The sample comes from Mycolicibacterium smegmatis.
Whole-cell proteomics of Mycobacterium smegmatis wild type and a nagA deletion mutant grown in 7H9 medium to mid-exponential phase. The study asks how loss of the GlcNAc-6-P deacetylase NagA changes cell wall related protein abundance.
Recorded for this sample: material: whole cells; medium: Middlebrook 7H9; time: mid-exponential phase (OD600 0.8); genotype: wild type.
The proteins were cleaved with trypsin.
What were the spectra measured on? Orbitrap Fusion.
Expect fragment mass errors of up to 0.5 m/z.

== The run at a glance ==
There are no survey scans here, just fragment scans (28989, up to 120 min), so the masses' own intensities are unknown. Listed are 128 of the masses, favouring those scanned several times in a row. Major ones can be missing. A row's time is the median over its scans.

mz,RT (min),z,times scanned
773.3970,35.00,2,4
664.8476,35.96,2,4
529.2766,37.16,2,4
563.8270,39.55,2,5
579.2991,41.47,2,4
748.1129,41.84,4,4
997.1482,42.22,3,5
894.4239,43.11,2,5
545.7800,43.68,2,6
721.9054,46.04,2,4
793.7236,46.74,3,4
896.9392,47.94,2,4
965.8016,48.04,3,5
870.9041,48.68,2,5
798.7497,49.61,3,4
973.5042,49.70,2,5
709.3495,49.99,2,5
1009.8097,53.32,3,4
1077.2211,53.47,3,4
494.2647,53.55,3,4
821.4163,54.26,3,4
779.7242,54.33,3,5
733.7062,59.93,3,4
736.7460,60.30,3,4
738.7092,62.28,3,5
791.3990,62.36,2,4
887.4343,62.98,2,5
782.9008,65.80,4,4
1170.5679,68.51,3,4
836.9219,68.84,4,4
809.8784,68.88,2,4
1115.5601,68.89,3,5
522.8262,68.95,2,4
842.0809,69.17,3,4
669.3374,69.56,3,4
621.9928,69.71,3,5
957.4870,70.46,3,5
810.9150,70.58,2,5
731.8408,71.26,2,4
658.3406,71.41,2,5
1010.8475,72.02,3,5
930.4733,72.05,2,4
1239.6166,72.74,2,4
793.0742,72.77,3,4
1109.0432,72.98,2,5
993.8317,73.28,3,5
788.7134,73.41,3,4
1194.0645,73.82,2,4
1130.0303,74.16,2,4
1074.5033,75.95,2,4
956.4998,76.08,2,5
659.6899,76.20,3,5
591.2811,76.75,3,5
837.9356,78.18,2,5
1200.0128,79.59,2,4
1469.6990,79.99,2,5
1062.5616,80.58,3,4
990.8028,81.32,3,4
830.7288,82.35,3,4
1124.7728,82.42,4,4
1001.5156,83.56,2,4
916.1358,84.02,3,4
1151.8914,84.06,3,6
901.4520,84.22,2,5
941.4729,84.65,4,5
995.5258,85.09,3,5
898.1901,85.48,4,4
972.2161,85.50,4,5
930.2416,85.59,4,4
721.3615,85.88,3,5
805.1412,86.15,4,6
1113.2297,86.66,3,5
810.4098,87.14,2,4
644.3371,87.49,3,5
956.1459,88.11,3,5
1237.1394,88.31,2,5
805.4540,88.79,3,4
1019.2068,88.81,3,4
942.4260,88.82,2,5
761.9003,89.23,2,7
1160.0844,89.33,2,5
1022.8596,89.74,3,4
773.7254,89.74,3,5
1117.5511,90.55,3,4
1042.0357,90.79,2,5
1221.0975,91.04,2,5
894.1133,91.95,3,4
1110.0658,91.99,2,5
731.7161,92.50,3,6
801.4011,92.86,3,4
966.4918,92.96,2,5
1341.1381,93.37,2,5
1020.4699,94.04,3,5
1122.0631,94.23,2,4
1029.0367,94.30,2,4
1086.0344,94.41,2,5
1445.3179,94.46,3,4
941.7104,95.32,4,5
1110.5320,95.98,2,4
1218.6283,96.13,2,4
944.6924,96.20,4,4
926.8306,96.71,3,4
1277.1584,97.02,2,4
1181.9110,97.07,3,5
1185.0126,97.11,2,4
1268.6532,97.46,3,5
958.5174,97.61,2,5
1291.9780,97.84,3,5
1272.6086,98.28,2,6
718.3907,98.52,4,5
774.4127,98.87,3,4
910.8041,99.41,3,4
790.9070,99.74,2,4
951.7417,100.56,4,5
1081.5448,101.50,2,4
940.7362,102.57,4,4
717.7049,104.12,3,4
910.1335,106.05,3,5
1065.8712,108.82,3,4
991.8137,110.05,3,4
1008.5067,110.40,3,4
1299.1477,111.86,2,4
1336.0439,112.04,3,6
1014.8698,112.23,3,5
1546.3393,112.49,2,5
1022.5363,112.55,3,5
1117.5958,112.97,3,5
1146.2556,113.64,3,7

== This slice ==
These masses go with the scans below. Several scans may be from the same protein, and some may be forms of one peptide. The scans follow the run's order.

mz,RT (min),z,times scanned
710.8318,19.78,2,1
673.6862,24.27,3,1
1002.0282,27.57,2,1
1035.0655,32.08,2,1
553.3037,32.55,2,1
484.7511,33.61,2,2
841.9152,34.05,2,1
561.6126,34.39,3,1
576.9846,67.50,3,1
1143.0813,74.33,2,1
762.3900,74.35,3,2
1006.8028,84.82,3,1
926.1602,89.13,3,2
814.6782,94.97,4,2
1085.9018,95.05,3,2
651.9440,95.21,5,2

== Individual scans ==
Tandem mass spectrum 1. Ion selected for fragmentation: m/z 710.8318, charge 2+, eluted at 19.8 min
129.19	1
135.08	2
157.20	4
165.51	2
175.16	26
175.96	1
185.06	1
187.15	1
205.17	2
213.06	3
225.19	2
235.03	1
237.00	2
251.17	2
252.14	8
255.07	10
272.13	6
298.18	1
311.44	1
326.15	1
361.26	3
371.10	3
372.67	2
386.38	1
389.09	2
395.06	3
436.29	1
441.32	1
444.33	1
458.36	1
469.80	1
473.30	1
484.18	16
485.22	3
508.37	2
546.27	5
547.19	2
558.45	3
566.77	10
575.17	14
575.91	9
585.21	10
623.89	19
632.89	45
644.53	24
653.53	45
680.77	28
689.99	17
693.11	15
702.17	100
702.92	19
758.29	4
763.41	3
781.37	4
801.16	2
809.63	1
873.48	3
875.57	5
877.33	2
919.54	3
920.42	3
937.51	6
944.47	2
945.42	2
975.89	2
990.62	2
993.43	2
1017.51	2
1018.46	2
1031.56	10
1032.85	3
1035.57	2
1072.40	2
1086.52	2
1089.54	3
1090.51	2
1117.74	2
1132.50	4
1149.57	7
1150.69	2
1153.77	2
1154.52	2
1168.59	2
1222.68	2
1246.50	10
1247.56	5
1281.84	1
Ions assigned:
* 157.20 = y1-18
* 175.16 = y1
* 255.07 = b2-17
* 272.13 = b2
* 361.26 = y3
* 484.18 = b4
* 485.22 = b4 iso1
* 575.17 = y10^2+
* 585.21 = a5
* 623.89 = b11^2+
* 644.53 = y11-18^2+
* 653.53 = y11^2+
* 702.17 = precursor-18^2+
* 919.54 = y8-18
* 937.51 = y8
* 1035.57 = y9-17
* 1089.54 = a10
* 1132.50 = y10-17
* 1149.57 = y10
* 1150.69 = y10 iso1
* 1246.50 = b11
* 1247.56 = b11 iso1
Peptide call: DRPDEAGYRGER
Reliability: 0.99
Source protein: Methionine synthase (metH, A0QZX6)

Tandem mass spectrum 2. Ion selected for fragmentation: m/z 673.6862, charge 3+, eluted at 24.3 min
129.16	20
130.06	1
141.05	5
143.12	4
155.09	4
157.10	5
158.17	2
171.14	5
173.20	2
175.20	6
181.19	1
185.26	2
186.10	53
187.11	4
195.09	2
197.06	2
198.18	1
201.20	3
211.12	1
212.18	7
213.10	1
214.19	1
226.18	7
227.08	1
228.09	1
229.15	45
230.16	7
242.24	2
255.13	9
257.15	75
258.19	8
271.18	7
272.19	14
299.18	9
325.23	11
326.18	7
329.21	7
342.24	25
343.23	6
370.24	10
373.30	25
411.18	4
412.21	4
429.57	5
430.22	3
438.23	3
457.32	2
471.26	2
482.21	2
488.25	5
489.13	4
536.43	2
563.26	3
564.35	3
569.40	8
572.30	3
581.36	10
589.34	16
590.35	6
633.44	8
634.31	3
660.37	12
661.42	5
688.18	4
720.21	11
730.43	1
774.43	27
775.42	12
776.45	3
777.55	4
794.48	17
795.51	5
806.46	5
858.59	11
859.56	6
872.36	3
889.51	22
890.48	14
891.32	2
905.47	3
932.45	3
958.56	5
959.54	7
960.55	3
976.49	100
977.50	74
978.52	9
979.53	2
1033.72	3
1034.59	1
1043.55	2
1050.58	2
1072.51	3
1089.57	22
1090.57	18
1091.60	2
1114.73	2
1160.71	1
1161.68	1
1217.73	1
Ions assigned:
* 143.12 = a2
* 171.14 = b2
* 175.20 = y1
* 272.19 = b3
* 329.21 = b4
* 536.43 = y4
* 563.26 = b6-18
* 581.36 = b6 or b12^2+
* 633.44 = y5
* 634.31 = y5 iso1
* 660.37 = b7-18
* 661.42 = b7-18 iso1
* 720.21 = y13^2+
* 777.55 = y14^2+
* 806.46 = b8
* 858.59 = y7
* 859.56 = y7 iso1
* 905.47 = b9
* 958.56 = b10-18
* 976.49 = b10
* 977.50 = b10 iso1
* 1033.72 = b11
* 1034.59 = b11 iso1
* 1043.55 = y9
* 1114.73 = y10
Peptide call: VATGHDPQVAGKPQPTLM(ox)R
Reliability: 0.99
Source protein: HAD-superfamily hydrolase, subfamily IIA (MSMEI_3664, I7GAE4)

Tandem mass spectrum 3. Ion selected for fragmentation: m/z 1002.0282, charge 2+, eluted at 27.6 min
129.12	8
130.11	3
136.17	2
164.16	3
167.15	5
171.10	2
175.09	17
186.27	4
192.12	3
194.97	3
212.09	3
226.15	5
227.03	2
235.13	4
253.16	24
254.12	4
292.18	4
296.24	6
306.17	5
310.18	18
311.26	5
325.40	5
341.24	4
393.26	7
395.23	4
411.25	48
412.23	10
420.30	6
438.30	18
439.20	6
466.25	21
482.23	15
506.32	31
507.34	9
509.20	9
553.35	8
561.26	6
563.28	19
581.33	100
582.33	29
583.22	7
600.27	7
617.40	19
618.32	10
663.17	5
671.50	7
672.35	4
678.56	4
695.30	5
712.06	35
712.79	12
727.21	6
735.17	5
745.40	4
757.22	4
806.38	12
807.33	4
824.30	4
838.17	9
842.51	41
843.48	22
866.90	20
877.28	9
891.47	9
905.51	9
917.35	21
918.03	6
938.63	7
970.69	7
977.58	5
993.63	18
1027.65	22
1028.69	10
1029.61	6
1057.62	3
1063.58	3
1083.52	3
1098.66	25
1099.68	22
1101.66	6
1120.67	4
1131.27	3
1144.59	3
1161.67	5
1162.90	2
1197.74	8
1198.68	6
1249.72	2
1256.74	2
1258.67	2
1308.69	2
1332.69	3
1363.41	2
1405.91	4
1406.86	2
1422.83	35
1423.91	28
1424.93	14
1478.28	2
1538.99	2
Relative to scan 2, the neutral mass is about 15.99 Da lighter. The peaks in common include that scan's b2, b8, b9 and y1. Shifted by that mass, divided by the ion's charge: that scan's y5 to 617.40, y7 to 842.51, y9 to 1027.65, y10 to 1098.66, y13^2+ to 712.06.
Ions assigned:
* 171.10 = b2
* 175.09 = y1
* 306.17 = y2
* 438.30 = a5
* 466.25 = b5
* 553.35 = a6
* 563.28 = b6-18
* 581.33 = b6
* 582.33 = b6 iso1
* 600.27 = y5-17
* 617.40 = y5
* 618.32 = y5 iso1
* 712.06 = y13^2+
* 745.40 = y6
* 806.38 = b8
* 807.33 = b8 iso1
* 838.17 = y15^2+
* 842.51 = y7
* 843.48 = y7 iso1
* 905.51 = b9
* 917.35 = y17^2+
* 970.69 = y8
* 1027.65 = y9
* 1028.69 = y9 iso1
* 1098.66 = y10
* 1099.68 = y10 iso1
* 1144.59 = b12-17
* 1161.67 = b12
* 1197.74 = y11
* 1198.68 = y11 iso1
* 1258.67 = b13
* 1308.69 = y12-17
* 1422.83 = y13
* 1423.91 = y13 iso1
Peptide call: VATGHDPQVAGKPQPTLMR
Reliability: 0.99
Source protein: HAD-superfamily hydrolase, subfamily IIA (MSMEI_3664, I7GAE4)

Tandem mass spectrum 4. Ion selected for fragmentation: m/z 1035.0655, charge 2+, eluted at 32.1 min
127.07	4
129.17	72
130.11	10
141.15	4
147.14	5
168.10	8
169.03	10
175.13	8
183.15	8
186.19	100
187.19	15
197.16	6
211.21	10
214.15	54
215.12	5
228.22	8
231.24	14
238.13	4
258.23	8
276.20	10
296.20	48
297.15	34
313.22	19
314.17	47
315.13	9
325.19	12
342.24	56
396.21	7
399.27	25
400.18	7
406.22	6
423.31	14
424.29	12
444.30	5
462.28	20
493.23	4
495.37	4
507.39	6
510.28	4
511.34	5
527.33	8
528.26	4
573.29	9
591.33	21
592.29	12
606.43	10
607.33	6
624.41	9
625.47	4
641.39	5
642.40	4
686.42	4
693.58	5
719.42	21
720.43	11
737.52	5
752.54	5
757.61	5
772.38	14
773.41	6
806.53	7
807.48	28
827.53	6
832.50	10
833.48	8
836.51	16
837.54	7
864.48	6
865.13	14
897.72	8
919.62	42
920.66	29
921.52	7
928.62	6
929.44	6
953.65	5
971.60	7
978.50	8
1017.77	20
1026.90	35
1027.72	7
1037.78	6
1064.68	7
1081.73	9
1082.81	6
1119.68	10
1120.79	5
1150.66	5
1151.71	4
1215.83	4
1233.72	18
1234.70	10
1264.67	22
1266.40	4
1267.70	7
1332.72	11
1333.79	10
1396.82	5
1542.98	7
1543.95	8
Ions assigned:
* 129.17 = y1-18
* 147.14 = y1
* 186.19 = a2
* 197.16 = b2-17
* 214.15 = b2
* 258.23 = y2-18
* 276.20 = y2
* 314.17 = a3
* 325.19 = b3-17
* 342.24 = b3
* 399.27 = b4
* 400.18 = b4 iso1
* 444.30 = y4-18
* 462.28 = y4
* 510.28 = b5-17
* 527.33 = b5
* 573.29 = y5-18
* 591.33 = y5
* 606.43 = b6-18
* 624.41 = b6
* 625.47 = b6 iso1
* 719.42 = y6
* 737.52 = b7
* 832.50 = y7
* 836.51 = b8
* 837.54 = b8 iso1
* 897.72 = b17^2+
* 919.62 = y8
* 920.66 = y8 iso1
* 928.62 = y17^2+
* 1037.78 = b10
* 1119.68 = y10
* 1120.79 = y10 iso1
* 1150.66 = b11
* 1151.71 = b11 iso1
* 1233.72 = y11
* 1234.70 = y11 iso1
* 1332.72 = y12
* 1542.98 = y14
Peptide call: NVQGKPIVNSISLKEGEEK
Reliability: 0.99
Source protein: Methionine synthase (metH, A0QZX6)

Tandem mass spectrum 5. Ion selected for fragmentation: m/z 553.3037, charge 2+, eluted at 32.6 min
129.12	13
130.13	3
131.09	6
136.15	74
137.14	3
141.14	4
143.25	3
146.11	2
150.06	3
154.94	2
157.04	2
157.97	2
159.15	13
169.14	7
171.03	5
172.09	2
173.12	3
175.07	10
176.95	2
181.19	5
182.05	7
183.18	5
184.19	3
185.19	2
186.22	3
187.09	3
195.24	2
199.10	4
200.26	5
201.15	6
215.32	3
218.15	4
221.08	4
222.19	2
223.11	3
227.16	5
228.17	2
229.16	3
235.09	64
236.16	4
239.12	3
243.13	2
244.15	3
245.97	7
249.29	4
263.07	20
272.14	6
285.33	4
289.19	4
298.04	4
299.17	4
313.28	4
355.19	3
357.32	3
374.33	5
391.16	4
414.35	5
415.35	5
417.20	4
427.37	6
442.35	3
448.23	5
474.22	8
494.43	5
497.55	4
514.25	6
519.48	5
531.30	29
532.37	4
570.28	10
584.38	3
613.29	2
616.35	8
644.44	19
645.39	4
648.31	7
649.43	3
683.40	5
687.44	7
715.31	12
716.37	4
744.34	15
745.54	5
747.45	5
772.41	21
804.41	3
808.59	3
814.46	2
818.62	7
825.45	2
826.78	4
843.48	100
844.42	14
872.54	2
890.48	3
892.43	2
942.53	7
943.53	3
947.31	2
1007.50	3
Ions assigned:
* 175.07 = y1
* 235.09 = a2
* 263.07 = b2
* 391.16 = b4
* 474.22 = y4
* 514.25 = y5-17
* 531.30 = y5
* 532.37 = y5 iso1
* 644.44 = y6
* 645.39 = y6 iso1
* 715.31 = y7
* 716.37 = y7 iso1
* 772.41 = y8
* 825.45 = y9-18
* 843.48 = y9
* 844.42 = y9 iso1
* 942.53 = y10
* 943.53 = y10 iso1
Peptide call: YVAGALGPTTR
Reliability: 0.99
Source protein: Methionine synthase (metH, A0QZX6)

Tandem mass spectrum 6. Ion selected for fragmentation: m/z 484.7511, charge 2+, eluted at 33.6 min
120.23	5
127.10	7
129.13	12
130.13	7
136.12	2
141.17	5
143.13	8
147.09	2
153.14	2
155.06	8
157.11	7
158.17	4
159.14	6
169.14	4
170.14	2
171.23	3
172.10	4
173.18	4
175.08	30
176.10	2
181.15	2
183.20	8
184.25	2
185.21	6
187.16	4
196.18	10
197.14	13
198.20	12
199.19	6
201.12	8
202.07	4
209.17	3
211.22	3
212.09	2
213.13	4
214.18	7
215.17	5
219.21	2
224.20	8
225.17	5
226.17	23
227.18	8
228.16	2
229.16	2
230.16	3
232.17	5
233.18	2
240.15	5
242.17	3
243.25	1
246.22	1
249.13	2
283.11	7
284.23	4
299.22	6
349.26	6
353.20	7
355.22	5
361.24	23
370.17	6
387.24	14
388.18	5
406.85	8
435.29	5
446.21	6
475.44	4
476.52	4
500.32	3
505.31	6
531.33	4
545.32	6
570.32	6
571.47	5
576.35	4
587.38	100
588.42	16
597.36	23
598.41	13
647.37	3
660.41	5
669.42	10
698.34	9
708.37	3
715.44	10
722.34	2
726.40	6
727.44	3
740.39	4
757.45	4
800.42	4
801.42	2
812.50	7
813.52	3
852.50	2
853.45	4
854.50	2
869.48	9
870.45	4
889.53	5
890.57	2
Ions assigned:
* 129.13 = a2
* 159.14 = imm. W
* 175.08 = y1
* 226.17 = a3
* 361.24 = y2
* 406.85 = y6^2+
* 570.32 = y4-17
* 587.38 = y4
* 588.42 = y4 iso1
* 698.34 = y5-17
* 715.44 = y5
* 812.50 = y6
* 813.52 = y6 iso1
* 869.48 = y7
* 870.45 = y7 iso1
Peptide call: VGPQPEWR
Reliability: 0.99
Source protein: HAD-superfamily hydrolase, subfamily IIA (MSMEI_3664, I7GAE4)

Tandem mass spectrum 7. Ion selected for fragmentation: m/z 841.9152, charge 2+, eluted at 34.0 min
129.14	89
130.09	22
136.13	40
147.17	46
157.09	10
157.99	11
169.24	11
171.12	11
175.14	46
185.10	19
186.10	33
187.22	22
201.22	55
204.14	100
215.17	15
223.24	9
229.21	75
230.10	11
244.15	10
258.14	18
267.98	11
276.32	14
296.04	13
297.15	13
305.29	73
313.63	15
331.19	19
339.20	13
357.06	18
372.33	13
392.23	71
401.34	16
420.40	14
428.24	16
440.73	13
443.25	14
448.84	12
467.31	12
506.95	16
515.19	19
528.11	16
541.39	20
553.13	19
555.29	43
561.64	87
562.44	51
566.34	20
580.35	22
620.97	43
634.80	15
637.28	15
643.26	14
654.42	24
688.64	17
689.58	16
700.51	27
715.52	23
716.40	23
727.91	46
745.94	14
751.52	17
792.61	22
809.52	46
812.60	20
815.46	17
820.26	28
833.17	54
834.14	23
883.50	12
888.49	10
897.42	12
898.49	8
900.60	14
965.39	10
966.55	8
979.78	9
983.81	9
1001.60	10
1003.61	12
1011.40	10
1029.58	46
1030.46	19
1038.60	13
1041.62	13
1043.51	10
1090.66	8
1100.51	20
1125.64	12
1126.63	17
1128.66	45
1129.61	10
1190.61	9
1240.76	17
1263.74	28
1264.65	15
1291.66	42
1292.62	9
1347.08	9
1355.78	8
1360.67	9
Ions assigned:
* 129.14 = y1-18
* 136.13 = imm. Y
* 147.17 = y1
* 186.10 = y2-18
* 201.22 = a2
* 204.14 = y2
* 229.21 = b2
* 305.29 = y3
* 392.23 = y4
* 443.25 = b4
* 555.29 = y5
* 620.97 = y11^2+
* 654.42 = y6
* 727.91 = y13^2+
* 792.61 = y14^2+
* 833.17 = precursor-18^2+
* 883.50 = b8-17
* 900.60 = b8
* 1029.58 = b9
* 1030.46 = b9 iso1
* 1038.60 = y9
* 1128.66 = b10
* 1129.61 = b10 iso1
* 1240.76 = y11
* 1291.66 = b11
* 1292.62 = b11 iso1
* 1355.78 = y12
* 1360.67 = b12-18
Peptide call: VEVDSDRVEVYSTGK
Reliability: 0.99
Source protein: HAD-superfamily hydrolase, subfamily IIA (MSMEI_3664, I7GAE4)

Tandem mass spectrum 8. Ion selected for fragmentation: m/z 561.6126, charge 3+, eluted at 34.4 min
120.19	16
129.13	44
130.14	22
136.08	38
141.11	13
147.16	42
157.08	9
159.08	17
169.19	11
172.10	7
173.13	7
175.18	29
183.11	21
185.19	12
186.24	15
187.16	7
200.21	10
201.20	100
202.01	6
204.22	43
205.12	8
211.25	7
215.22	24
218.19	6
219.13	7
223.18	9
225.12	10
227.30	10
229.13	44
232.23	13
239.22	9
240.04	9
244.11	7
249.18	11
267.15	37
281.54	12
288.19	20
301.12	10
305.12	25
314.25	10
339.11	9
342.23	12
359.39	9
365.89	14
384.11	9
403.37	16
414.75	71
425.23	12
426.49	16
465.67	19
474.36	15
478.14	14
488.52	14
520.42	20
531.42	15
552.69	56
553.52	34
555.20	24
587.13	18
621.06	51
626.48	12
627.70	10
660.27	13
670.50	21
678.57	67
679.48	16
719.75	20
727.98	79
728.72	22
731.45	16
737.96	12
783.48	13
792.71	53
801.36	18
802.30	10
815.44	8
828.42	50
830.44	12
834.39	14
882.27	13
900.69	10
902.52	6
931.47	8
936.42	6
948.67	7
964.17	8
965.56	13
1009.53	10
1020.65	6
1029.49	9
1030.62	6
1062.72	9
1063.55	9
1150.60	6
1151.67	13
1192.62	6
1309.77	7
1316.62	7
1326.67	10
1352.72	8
Same neutral mass as scan 7, in a different charge state and at about the same time. Recurring here: that scan's b9, y1, y2, y3, y5, y11^2+, y13^2+ and y14^2+.
Ions assigned:
* 129.13 = y1-18
* 136.08 = imm. Y
* 147.16 = y1
* 201.20 = a2
* 204.22 = y2
* 211.25 = b2-18
* 229.13 = b2
* 288.19 = y3-17
* 305.12 = y3
* 425.23 = b4-18
* 555.20 = y5
* 621.06 = y11^2+
* 678.57 = y12^2+
* 727.98 = y13^2+
* 731.45 = b13-18^2+
* 783.48 = y7
* 792.71 = y14^2+
* 801.36 = b7
* 802.30 = b7 iso1
* 1020.65 = y9-18
* 1029.49 = b9
* 1030.62 = b9 iso1
Peptide call: VEVDSDRVEVYSTGK
Reliability: 0.99
Source protein: HAD-superfamily hydrolase, subfamily IIA (MSMEI_3664, I7GAE4)

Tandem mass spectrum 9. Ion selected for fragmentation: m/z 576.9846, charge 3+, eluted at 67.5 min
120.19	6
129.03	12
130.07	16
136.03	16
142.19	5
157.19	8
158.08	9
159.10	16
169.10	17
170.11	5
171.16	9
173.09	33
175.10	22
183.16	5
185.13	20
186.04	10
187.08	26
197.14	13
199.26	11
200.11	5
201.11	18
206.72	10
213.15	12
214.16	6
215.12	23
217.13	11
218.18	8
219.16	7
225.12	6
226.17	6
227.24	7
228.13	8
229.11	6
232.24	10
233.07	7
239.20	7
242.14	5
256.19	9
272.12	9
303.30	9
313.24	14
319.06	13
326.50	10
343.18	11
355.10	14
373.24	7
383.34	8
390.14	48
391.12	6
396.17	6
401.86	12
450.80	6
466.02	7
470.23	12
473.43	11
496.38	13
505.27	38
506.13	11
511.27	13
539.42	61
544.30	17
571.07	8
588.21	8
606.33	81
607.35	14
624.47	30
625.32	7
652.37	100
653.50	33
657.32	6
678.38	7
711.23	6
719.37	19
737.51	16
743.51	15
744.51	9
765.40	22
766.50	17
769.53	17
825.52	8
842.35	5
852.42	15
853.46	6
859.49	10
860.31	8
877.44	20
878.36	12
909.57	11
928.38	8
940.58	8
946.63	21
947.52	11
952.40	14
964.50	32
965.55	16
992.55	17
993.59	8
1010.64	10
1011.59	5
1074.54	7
Ions assigned:
* 129.03 = a1
* 157.19 = y1-18
* 158.08 = y1-17
* 159.10 = imm. W
* 175.10 = y1
* 215.12 = y2-17
* 232.24 = y2
* 319.06 = y3
* 343.18 = b2
* 373.24 = y4-17
* 383.34 = b6^2+
* 390.14 = y4
* 391.12 = y4 iso1
* 505.27 = y5
* 506.13 = y5 iso1
* 511.27 = a4
* 539.42 = y11^2+
* 606.33 = y6
* 607.35 = y6 iso1
* 652.37 = b5
* 653.50 = b5 iso1
* 719.37 = y7
* 737.51 = a6
* 765.40 = b6
* 852.42 = b7
* 853.46 = b7 iso1
* 877.44 = y9
* 878.36 = y9 iso1
* 909.57 = b8
* 964.50 = y10
* 965.55 = y10 iso1
* 992.55 = b9-18
* 993.59 = b9-18 iso1
* 1010.64 = b9
* 1011.59 = b9 iso1
Peptide call: RWPVIISGTITDASGR
Reliability: 0.99
Source protein: Methionine synthase (metH, A0QZX6)

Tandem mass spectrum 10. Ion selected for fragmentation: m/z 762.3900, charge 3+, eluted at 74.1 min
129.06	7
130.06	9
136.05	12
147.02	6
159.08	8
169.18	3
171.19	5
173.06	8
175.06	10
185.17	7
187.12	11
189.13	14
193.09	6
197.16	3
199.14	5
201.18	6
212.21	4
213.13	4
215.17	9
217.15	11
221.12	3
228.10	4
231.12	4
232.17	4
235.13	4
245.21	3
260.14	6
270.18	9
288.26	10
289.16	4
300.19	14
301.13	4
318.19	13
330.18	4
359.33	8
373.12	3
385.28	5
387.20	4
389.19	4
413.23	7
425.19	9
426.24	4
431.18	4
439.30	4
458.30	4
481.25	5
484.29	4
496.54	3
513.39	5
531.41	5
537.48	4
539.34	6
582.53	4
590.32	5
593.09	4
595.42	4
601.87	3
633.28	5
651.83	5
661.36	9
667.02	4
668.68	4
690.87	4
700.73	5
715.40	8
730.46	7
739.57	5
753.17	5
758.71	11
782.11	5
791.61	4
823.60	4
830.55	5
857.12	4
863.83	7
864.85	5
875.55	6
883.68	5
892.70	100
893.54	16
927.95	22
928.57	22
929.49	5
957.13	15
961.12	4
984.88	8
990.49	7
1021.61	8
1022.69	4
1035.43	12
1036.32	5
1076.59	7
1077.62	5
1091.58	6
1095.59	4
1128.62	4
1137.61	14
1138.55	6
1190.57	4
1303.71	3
Ions assigned:
* 175.06 = y1
* 189.13 = a2
* 199.14 = b2-18
* 217.15 = b2
* 270.18 = y2-18
* 288.26 = y2
* 300.19 = b3-18
* 318.19 = b3
* 359.33 = y3
* 431.18 = b4
* 484.29 = b5-18
* 513.39 = y5-18
* 531.41 = y5
* 715.40 = y7
* 730.46 = y13^2+
* 830.55 = y8
* 892.70 = y16^2+
* 927.95 = y17^2+
* 1035.43 = y19^2+
* 1091.58 = y10
* 1303.71 = y12
Peptide call: SETLAPNIRPDC(cam)TDALTAALR
Reliability: 0.99
Source protein: Methionine synthase (metH, A0QZX6)

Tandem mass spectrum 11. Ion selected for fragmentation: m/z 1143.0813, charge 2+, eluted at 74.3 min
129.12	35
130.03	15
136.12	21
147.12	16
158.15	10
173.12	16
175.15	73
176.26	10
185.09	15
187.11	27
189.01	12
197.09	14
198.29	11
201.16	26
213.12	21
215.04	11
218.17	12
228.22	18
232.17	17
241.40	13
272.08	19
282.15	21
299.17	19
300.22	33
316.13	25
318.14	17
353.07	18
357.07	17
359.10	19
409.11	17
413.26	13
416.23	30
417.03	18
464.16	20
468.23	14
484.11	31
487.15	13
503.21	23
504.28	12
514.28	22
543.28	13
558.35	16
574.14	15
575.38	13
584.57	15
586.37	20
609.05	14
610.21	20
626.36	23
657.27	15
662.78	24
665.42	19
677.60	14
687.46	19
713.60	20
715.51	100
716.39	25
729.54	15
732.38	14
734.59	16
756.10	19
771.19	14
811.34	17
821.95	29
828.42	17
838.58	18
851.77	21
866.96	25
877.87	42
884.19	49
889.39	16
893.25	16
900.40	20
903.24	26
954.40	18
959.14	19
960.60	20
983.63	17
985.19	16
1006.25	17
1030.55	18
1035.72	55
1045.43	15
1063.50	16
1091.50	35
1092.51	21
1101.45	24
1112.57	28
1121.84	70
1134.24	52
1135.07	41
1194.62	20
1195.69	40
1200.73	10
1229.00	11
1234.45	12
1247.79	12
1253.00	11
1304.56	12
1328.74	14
Same neutral mass as scan 10, at another charge and at about the same time. Recurring here: scan 10's b3, y1, y3, y7 and y10.
Ions assigned:
* 158.15 = y1-17
* 175.15 = y1
* 189.01 = a2
* 300.22 = b3-18
* 318.14 = b3
* 359.10 = y3
* 413.26 = b4-18 or y4-17
* 484.11 = b5-18
* 514.28 = y5-17
* 715.51 = y7
* 716.39 = y7 iso1
* 877.87 = b16^2+
* 1091.50 = y10
* 1092.51 = y10 iso1
* 1134.24 = precursor-18^2+
* 1194.62 = b11
Peptide call: SETLAPNIRPDC(cam)TDALTAALR
Reliability: 0.90
Source protein: Methionine synthase (metH, A0QZX6)

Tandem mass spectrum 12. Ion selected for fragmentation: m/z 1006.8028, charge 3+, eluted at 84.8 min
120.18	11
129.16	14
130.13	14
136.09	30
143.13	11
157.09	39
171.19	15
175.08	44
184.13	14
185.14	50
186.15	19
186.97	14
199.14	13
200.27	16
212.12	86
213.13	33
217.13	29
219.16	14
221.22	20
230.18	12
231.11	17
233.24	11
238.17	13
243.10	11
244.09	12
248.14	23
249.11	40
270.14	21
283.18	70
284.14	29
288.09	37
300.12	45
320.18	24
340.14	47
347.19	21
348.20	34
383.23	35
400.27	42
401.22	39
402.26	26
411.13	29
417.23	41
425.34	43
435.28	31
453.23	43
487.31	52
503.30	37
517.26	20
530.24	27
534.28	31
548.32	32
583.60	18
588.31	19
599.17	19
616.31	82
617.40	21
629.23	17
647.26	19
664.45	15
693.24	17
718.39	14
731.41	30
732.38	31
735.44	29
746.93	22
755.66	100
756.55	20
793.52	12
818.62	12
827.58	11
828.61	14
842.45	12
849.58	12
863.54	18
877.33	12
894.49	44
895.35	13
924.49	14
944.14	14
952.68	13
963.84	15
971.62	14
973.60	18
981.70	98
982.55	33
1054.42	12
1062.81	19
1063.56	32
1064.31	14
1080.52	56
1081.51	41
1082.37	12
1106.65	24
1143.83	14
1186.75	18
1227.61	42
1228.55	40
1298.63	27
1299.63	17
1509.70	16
Ions assigned:
* 120.18 = imm. F
* 136.09 = imm. Y
* 157.09 = y1-18 or a2
* 175.08 = y1
* 185.14 = b2
* 300.12 = b3
* 383.23 = b4-18 or y3-17
* 400.27 = y3
* 487.31 = y4
* 530.24 = b5-18
* 548.32 = b5
* 616.31 = y5
* 617.40 = y5 iso1
* 647.26 = b6
* 731.41 = y6
* 755.66 = y13^2+ or b14^2+
* 894.49 = y7
* 895.35 = y7 iso1
* 981.70 = y18^2+
* 1080.52 = y9
* 1081.51 = y9 iso1
* 1186.75 = y21^2+
* 1227.61 = y10
* 1228.55 = y10 iso1
* 1298.63 = y11
* 1299.63 = y11 iso1
* 1509.70 = y13 or b14
Peptide call: IADTFVSC(cam)YPNAGLPNAFGEYDESPKR
Reliability: 0.99
Source protein: Methionine synthase (metH, A0QZX6)

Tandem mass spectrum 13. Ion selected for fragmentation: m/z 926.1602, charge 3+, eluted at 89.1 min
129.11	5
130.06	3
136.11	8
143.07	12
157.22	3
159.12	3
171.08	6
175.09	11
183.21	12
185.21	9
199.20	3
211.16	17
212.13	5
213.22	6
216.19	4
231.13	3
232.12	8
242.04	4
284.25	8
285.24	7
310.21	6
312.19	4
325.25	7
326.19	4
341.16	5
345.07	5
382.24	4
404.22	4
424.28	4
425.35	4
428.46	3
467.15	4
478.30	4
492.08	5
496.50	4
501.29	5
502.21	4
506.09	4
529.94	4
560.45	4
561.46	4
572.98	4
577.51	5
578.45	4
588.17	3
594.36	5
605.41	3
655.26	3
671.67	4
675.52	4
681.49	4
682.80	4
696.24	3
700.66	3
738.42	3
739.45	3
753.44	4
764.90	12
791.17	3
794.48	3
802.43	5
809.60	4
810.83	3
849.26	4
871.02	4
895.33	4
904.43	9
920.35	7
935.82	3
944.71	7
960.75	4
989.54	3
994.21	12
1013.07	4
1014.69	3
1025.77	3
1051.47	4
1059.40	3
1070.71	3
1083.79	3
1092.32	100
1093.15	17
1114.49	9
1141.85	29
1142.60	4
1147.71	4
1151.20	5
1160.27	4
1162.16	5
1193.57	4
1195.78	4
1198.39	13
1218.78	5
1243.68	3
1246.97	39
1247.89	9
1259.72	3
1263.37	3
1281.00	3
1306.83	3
Ions assigned:
* 143.07 = a2 or b3^2+
* 171.08 = b2
* 175.09 = y1
* 345.07 = y3
* 382.24 = b4
* 594.36 = b6
* 764.90 = y14^2+
* 994.21 = y18^2+
* 1092.32 = y20^2+
* 1114.49 = y11
* 1141.85 = y21^2+
* 1198.39 = y22^2+
* 1246.97 = y23^2+
Peptide call: GLNPIVPVVIMDEREPGNITASEAVR
Reliability: 0.99
Source protein: Beta-glucoside-specific EII permease (MSMEG_2117, A0QU87)

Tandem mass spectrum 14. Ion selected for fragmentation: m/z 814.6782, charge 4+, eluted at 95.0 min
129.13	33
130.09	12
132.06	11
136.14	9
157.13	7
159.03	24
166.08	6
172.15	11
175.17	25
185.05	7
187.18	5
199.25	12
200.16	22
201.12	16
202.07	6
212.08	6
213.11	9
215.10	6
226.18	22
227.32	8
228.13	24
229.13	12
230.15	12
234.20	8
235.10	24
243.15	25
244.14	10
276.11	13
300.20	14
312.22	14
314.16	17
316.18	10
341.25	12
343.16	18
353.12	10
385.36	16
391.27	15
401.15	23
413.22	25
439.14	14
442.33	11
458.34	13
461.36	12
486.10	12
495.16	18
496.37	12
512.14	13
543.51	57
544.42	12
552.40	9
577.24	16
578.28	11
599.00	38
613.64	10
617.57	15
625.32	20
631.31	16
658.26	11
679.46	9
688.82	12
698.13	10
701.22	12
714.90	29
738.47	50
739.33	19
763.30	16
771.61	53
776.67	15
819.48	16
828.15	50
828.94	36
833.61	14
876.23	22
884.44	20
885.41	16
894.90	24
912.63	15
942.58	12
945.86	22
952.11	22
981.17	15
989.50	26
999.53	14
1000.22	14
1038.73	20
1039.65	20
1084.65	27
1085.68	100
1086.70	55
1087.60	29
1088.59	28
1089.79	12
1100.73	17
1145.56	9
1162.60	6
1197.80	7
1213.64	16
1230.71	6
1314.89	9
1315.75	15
Ions assigned:
* 159.03 = imm. W
* 175.17 = y1
* 187.18 = b3-18^2+
* 276.11 = b2
* 312.22 = y2
* 391.27 = b3
* 496.37 = y4
* 543.51 = y9^2+
* 577.24 = b4
* 625.32 = y5
* 738.47 = y6
* 739.33 = y6 iso1
* 771.61 = y13^2+
* 828.15 = y14^2+
* 989.50 = b8
* 1084.65 = y19^2+
* 1085.68 = y9
* 1086.70 = y9 iso1
* 1145.56 = b10
* 1213.64 = y10
* 1314.89 = y11
Peptide call: FKDWPSDLVGNNDLLNLTQPHIIEAIHR
Reliability: 0.99
Source protein: Methionine synthase (metH, A0QZX6)

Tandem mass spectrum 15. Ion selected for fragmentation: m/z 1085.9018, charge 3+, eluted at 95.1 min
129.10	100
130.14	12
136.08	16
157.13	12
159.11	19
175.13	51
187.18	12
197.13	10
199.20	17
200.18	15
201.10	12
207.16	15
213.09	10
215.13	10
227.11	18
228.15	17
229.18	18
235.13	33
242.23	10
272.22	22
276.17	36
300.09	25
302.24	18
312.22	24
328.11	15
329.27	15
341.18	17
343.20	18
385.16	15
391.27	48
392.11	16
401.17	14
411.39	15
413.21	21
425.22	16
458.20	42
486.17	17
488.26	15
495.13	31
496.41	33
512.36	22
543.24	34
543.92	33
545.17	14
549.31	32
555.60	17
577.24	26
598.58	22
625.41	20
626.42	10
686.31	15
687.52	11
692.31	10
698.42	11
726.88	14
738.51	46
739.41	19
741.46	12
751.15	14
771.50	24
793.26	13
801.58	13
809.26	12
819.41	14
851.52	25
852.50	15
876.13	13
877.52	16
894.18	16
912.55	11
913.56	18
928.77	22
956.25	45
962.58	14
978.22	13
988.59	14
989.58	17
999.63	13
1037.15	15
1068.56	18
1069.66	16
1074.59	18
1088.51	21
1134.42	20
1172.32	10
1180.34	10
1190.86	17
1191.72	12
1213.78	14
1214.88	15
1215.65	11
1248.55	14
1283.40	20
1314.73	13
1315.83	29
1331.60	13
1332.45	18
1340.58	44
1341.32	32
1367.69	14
Same neutral mass as scan 14, at another charge and at about the same time. Recurring here: that scan's y1, y2, y4, y5, y6, y10, y11 and y13^2+.
Ions assigned:
* 159.11 = imm. W
* 175.13 = y1
* 276.17 = b2
* 312.22 = y2
* 391.27 = b3
* 392.11 = b3 iso1
* 425.22 = y3
* 495.13 = b8^2+ or y8^2+
* 496.41 = y4
* 549.31 = a4
* 577.24 = b4
* 625.41 = y5
* 626.42 = y5 iso1
* 738.51 = y6
* 739.41 = y6 iso1
* 771.50 = y13^2+
* 801.58 = b14^2+
* 851.52 = y7
* 852.50 = y7 iso1
* 956.25 = y25^3+
* 988.59 = y8
* 989.58 = b8
* 1088.51 = b9
* 1134.42 = y20^2+ or b20^2+
* 1190.86 = y21^2+
* 1213.78 = y10
* 1314.73 = y11
* 1340.58 = y24^2+
Peptide call: FKDWPSDLVGNNDLLNLTQPHIIEAIHR
Reliability: 0.99
Source protein: Methionine synthase (metH, A0QZX6)

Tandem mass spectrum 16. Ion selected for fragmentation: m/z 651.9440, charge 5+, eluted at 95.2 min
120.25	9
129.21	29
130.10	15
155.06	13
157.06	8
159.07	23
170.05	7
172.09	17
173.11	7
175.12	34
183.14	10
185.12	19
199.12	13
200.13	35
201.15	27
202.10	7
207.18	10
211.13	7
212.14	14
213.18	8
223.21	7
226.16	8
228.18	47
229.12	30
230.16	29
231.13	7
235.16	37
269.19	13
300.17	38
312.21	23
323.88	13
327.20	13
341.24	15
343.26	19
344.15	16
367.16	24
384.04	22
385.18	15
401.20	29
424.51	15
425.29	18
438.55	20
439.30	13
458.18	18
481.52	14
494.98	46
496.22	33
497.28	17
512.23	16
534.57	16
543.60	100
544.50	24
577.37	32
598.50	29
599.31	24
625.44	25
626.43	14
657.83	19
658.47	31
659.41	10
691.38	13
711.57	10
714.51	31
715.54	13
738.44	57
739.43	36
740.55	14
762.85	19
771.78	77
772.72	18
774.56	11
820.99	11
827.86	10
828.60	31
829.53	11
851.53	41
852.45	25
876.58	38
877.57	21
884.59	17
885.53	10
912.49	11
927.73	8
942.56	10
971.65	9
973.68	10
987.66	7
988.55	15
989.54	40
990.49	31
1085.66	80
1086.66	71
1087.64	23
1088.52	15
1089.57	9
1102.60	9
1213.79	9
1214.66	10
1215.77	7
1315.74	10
Same neutral mass as scan 15, in a different charge state and at about the same time. Recurring here: that scan's y1, y2, y3, y5, y6, y7, y8 and y10.
Ions assigned:
* 159.07 = imm. W
* 175.12 = y1
* 312.21 = y2
* 425.29 = y3
* 494.98 = y8^2+
* 543.60 = y9^2+
* 577.37 = b4
* 625.44 = y5
* 714.51 = y12^2+
* 738.44 = y6
* 739.43 = y6 iso1
* 851.53 = y7
* 852.45 = y7 iso1
* 884.59 = y15^2+
* 988.55 = y8
* 989.54 = b8
* 990.49 = b8 iso1
* 1085.66 = y9
* 1213.79 = y10
Peptide call: FKDWPSDLVGNNDLLNLTQPHIIEAIHR
Reliability: 0.99
Source protein: Methionine synthase (metH, A0QZX6)

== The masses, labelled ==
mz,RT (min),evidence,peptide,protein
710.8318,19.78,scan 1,DRPDEAGYRGER,metH
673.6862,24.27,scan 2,VATGHDPQVAGKPQPTLM(ox)R,"HAD-superfamily hydrolase, subfamily IIA (I7GAE4)"
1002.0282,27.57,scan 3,VATGHDPQVAGKPQPTLMR,"HAD-superfamily hydrolase, subfamily IIA (I7GAE4)"
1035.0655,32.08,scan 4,NVQGKPIVNSISLKEGEEK,metH
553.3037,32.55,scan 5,YVAGALGPTTR,metH
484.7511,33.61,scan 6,VGPQPEWR,"HAD-superfamily hydrolase, subfamily IIA (I7GAE4)"
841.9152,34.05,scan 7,VEVDSDRVEVYSTGK,"HAD-superfamily hydrolase, subfamily IIA (I7GAE4)"
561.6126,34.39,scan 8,VEVDSDRVEVYSTGK,"HAD-superfamily hydrolase, subfamily IIA (I7GAE4)"
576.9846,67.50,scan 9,RWPVIISGTITDASGR,metH
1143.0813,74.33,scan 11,SETLAPNIRPDC(cam)TDALTAALR,metH
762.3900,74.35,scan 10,SETLAPNIRPDC(cam)TDALTAALR,metH
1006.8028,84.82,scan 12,IADTFVSC(cam)YPNAGLPNAFGEYDESPKR,metH
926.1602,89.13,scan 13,GLNPIVPVVIMDEREPGNITASEAVR,Beta-glucoside-specific EII permease (A0QU87)
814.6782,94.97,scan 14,FKDWPSDLVGNNDLLNLTQPHIIEAIHR,metH
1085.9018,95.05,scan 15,FKDWPSDLVGNNDLLNLTQPHIIEAIHR,metH
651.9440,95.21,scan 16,FKDWPSDLVGNNDLLNLTQPHIIEAIHR,metH

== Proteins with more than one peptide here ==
- Scans 1, 4, 5, 9, 10, 11, 12, 14, 15 and 16: 7 peptides of Methionine synthase (metH, A0QZX6). These scans cover residues 6-26, 43-82, 139-149, 217-232, 275-301 and 458-476 of its 1246 residues.
- Scans 2, 3, 6, 7 and 8: 3 peptides of HAD-superfamily hydrolase, subfamily IIA (MSMEI_3664, I7GAE4). These scans cover residues 175-193 and 266-288 of its 342 residues.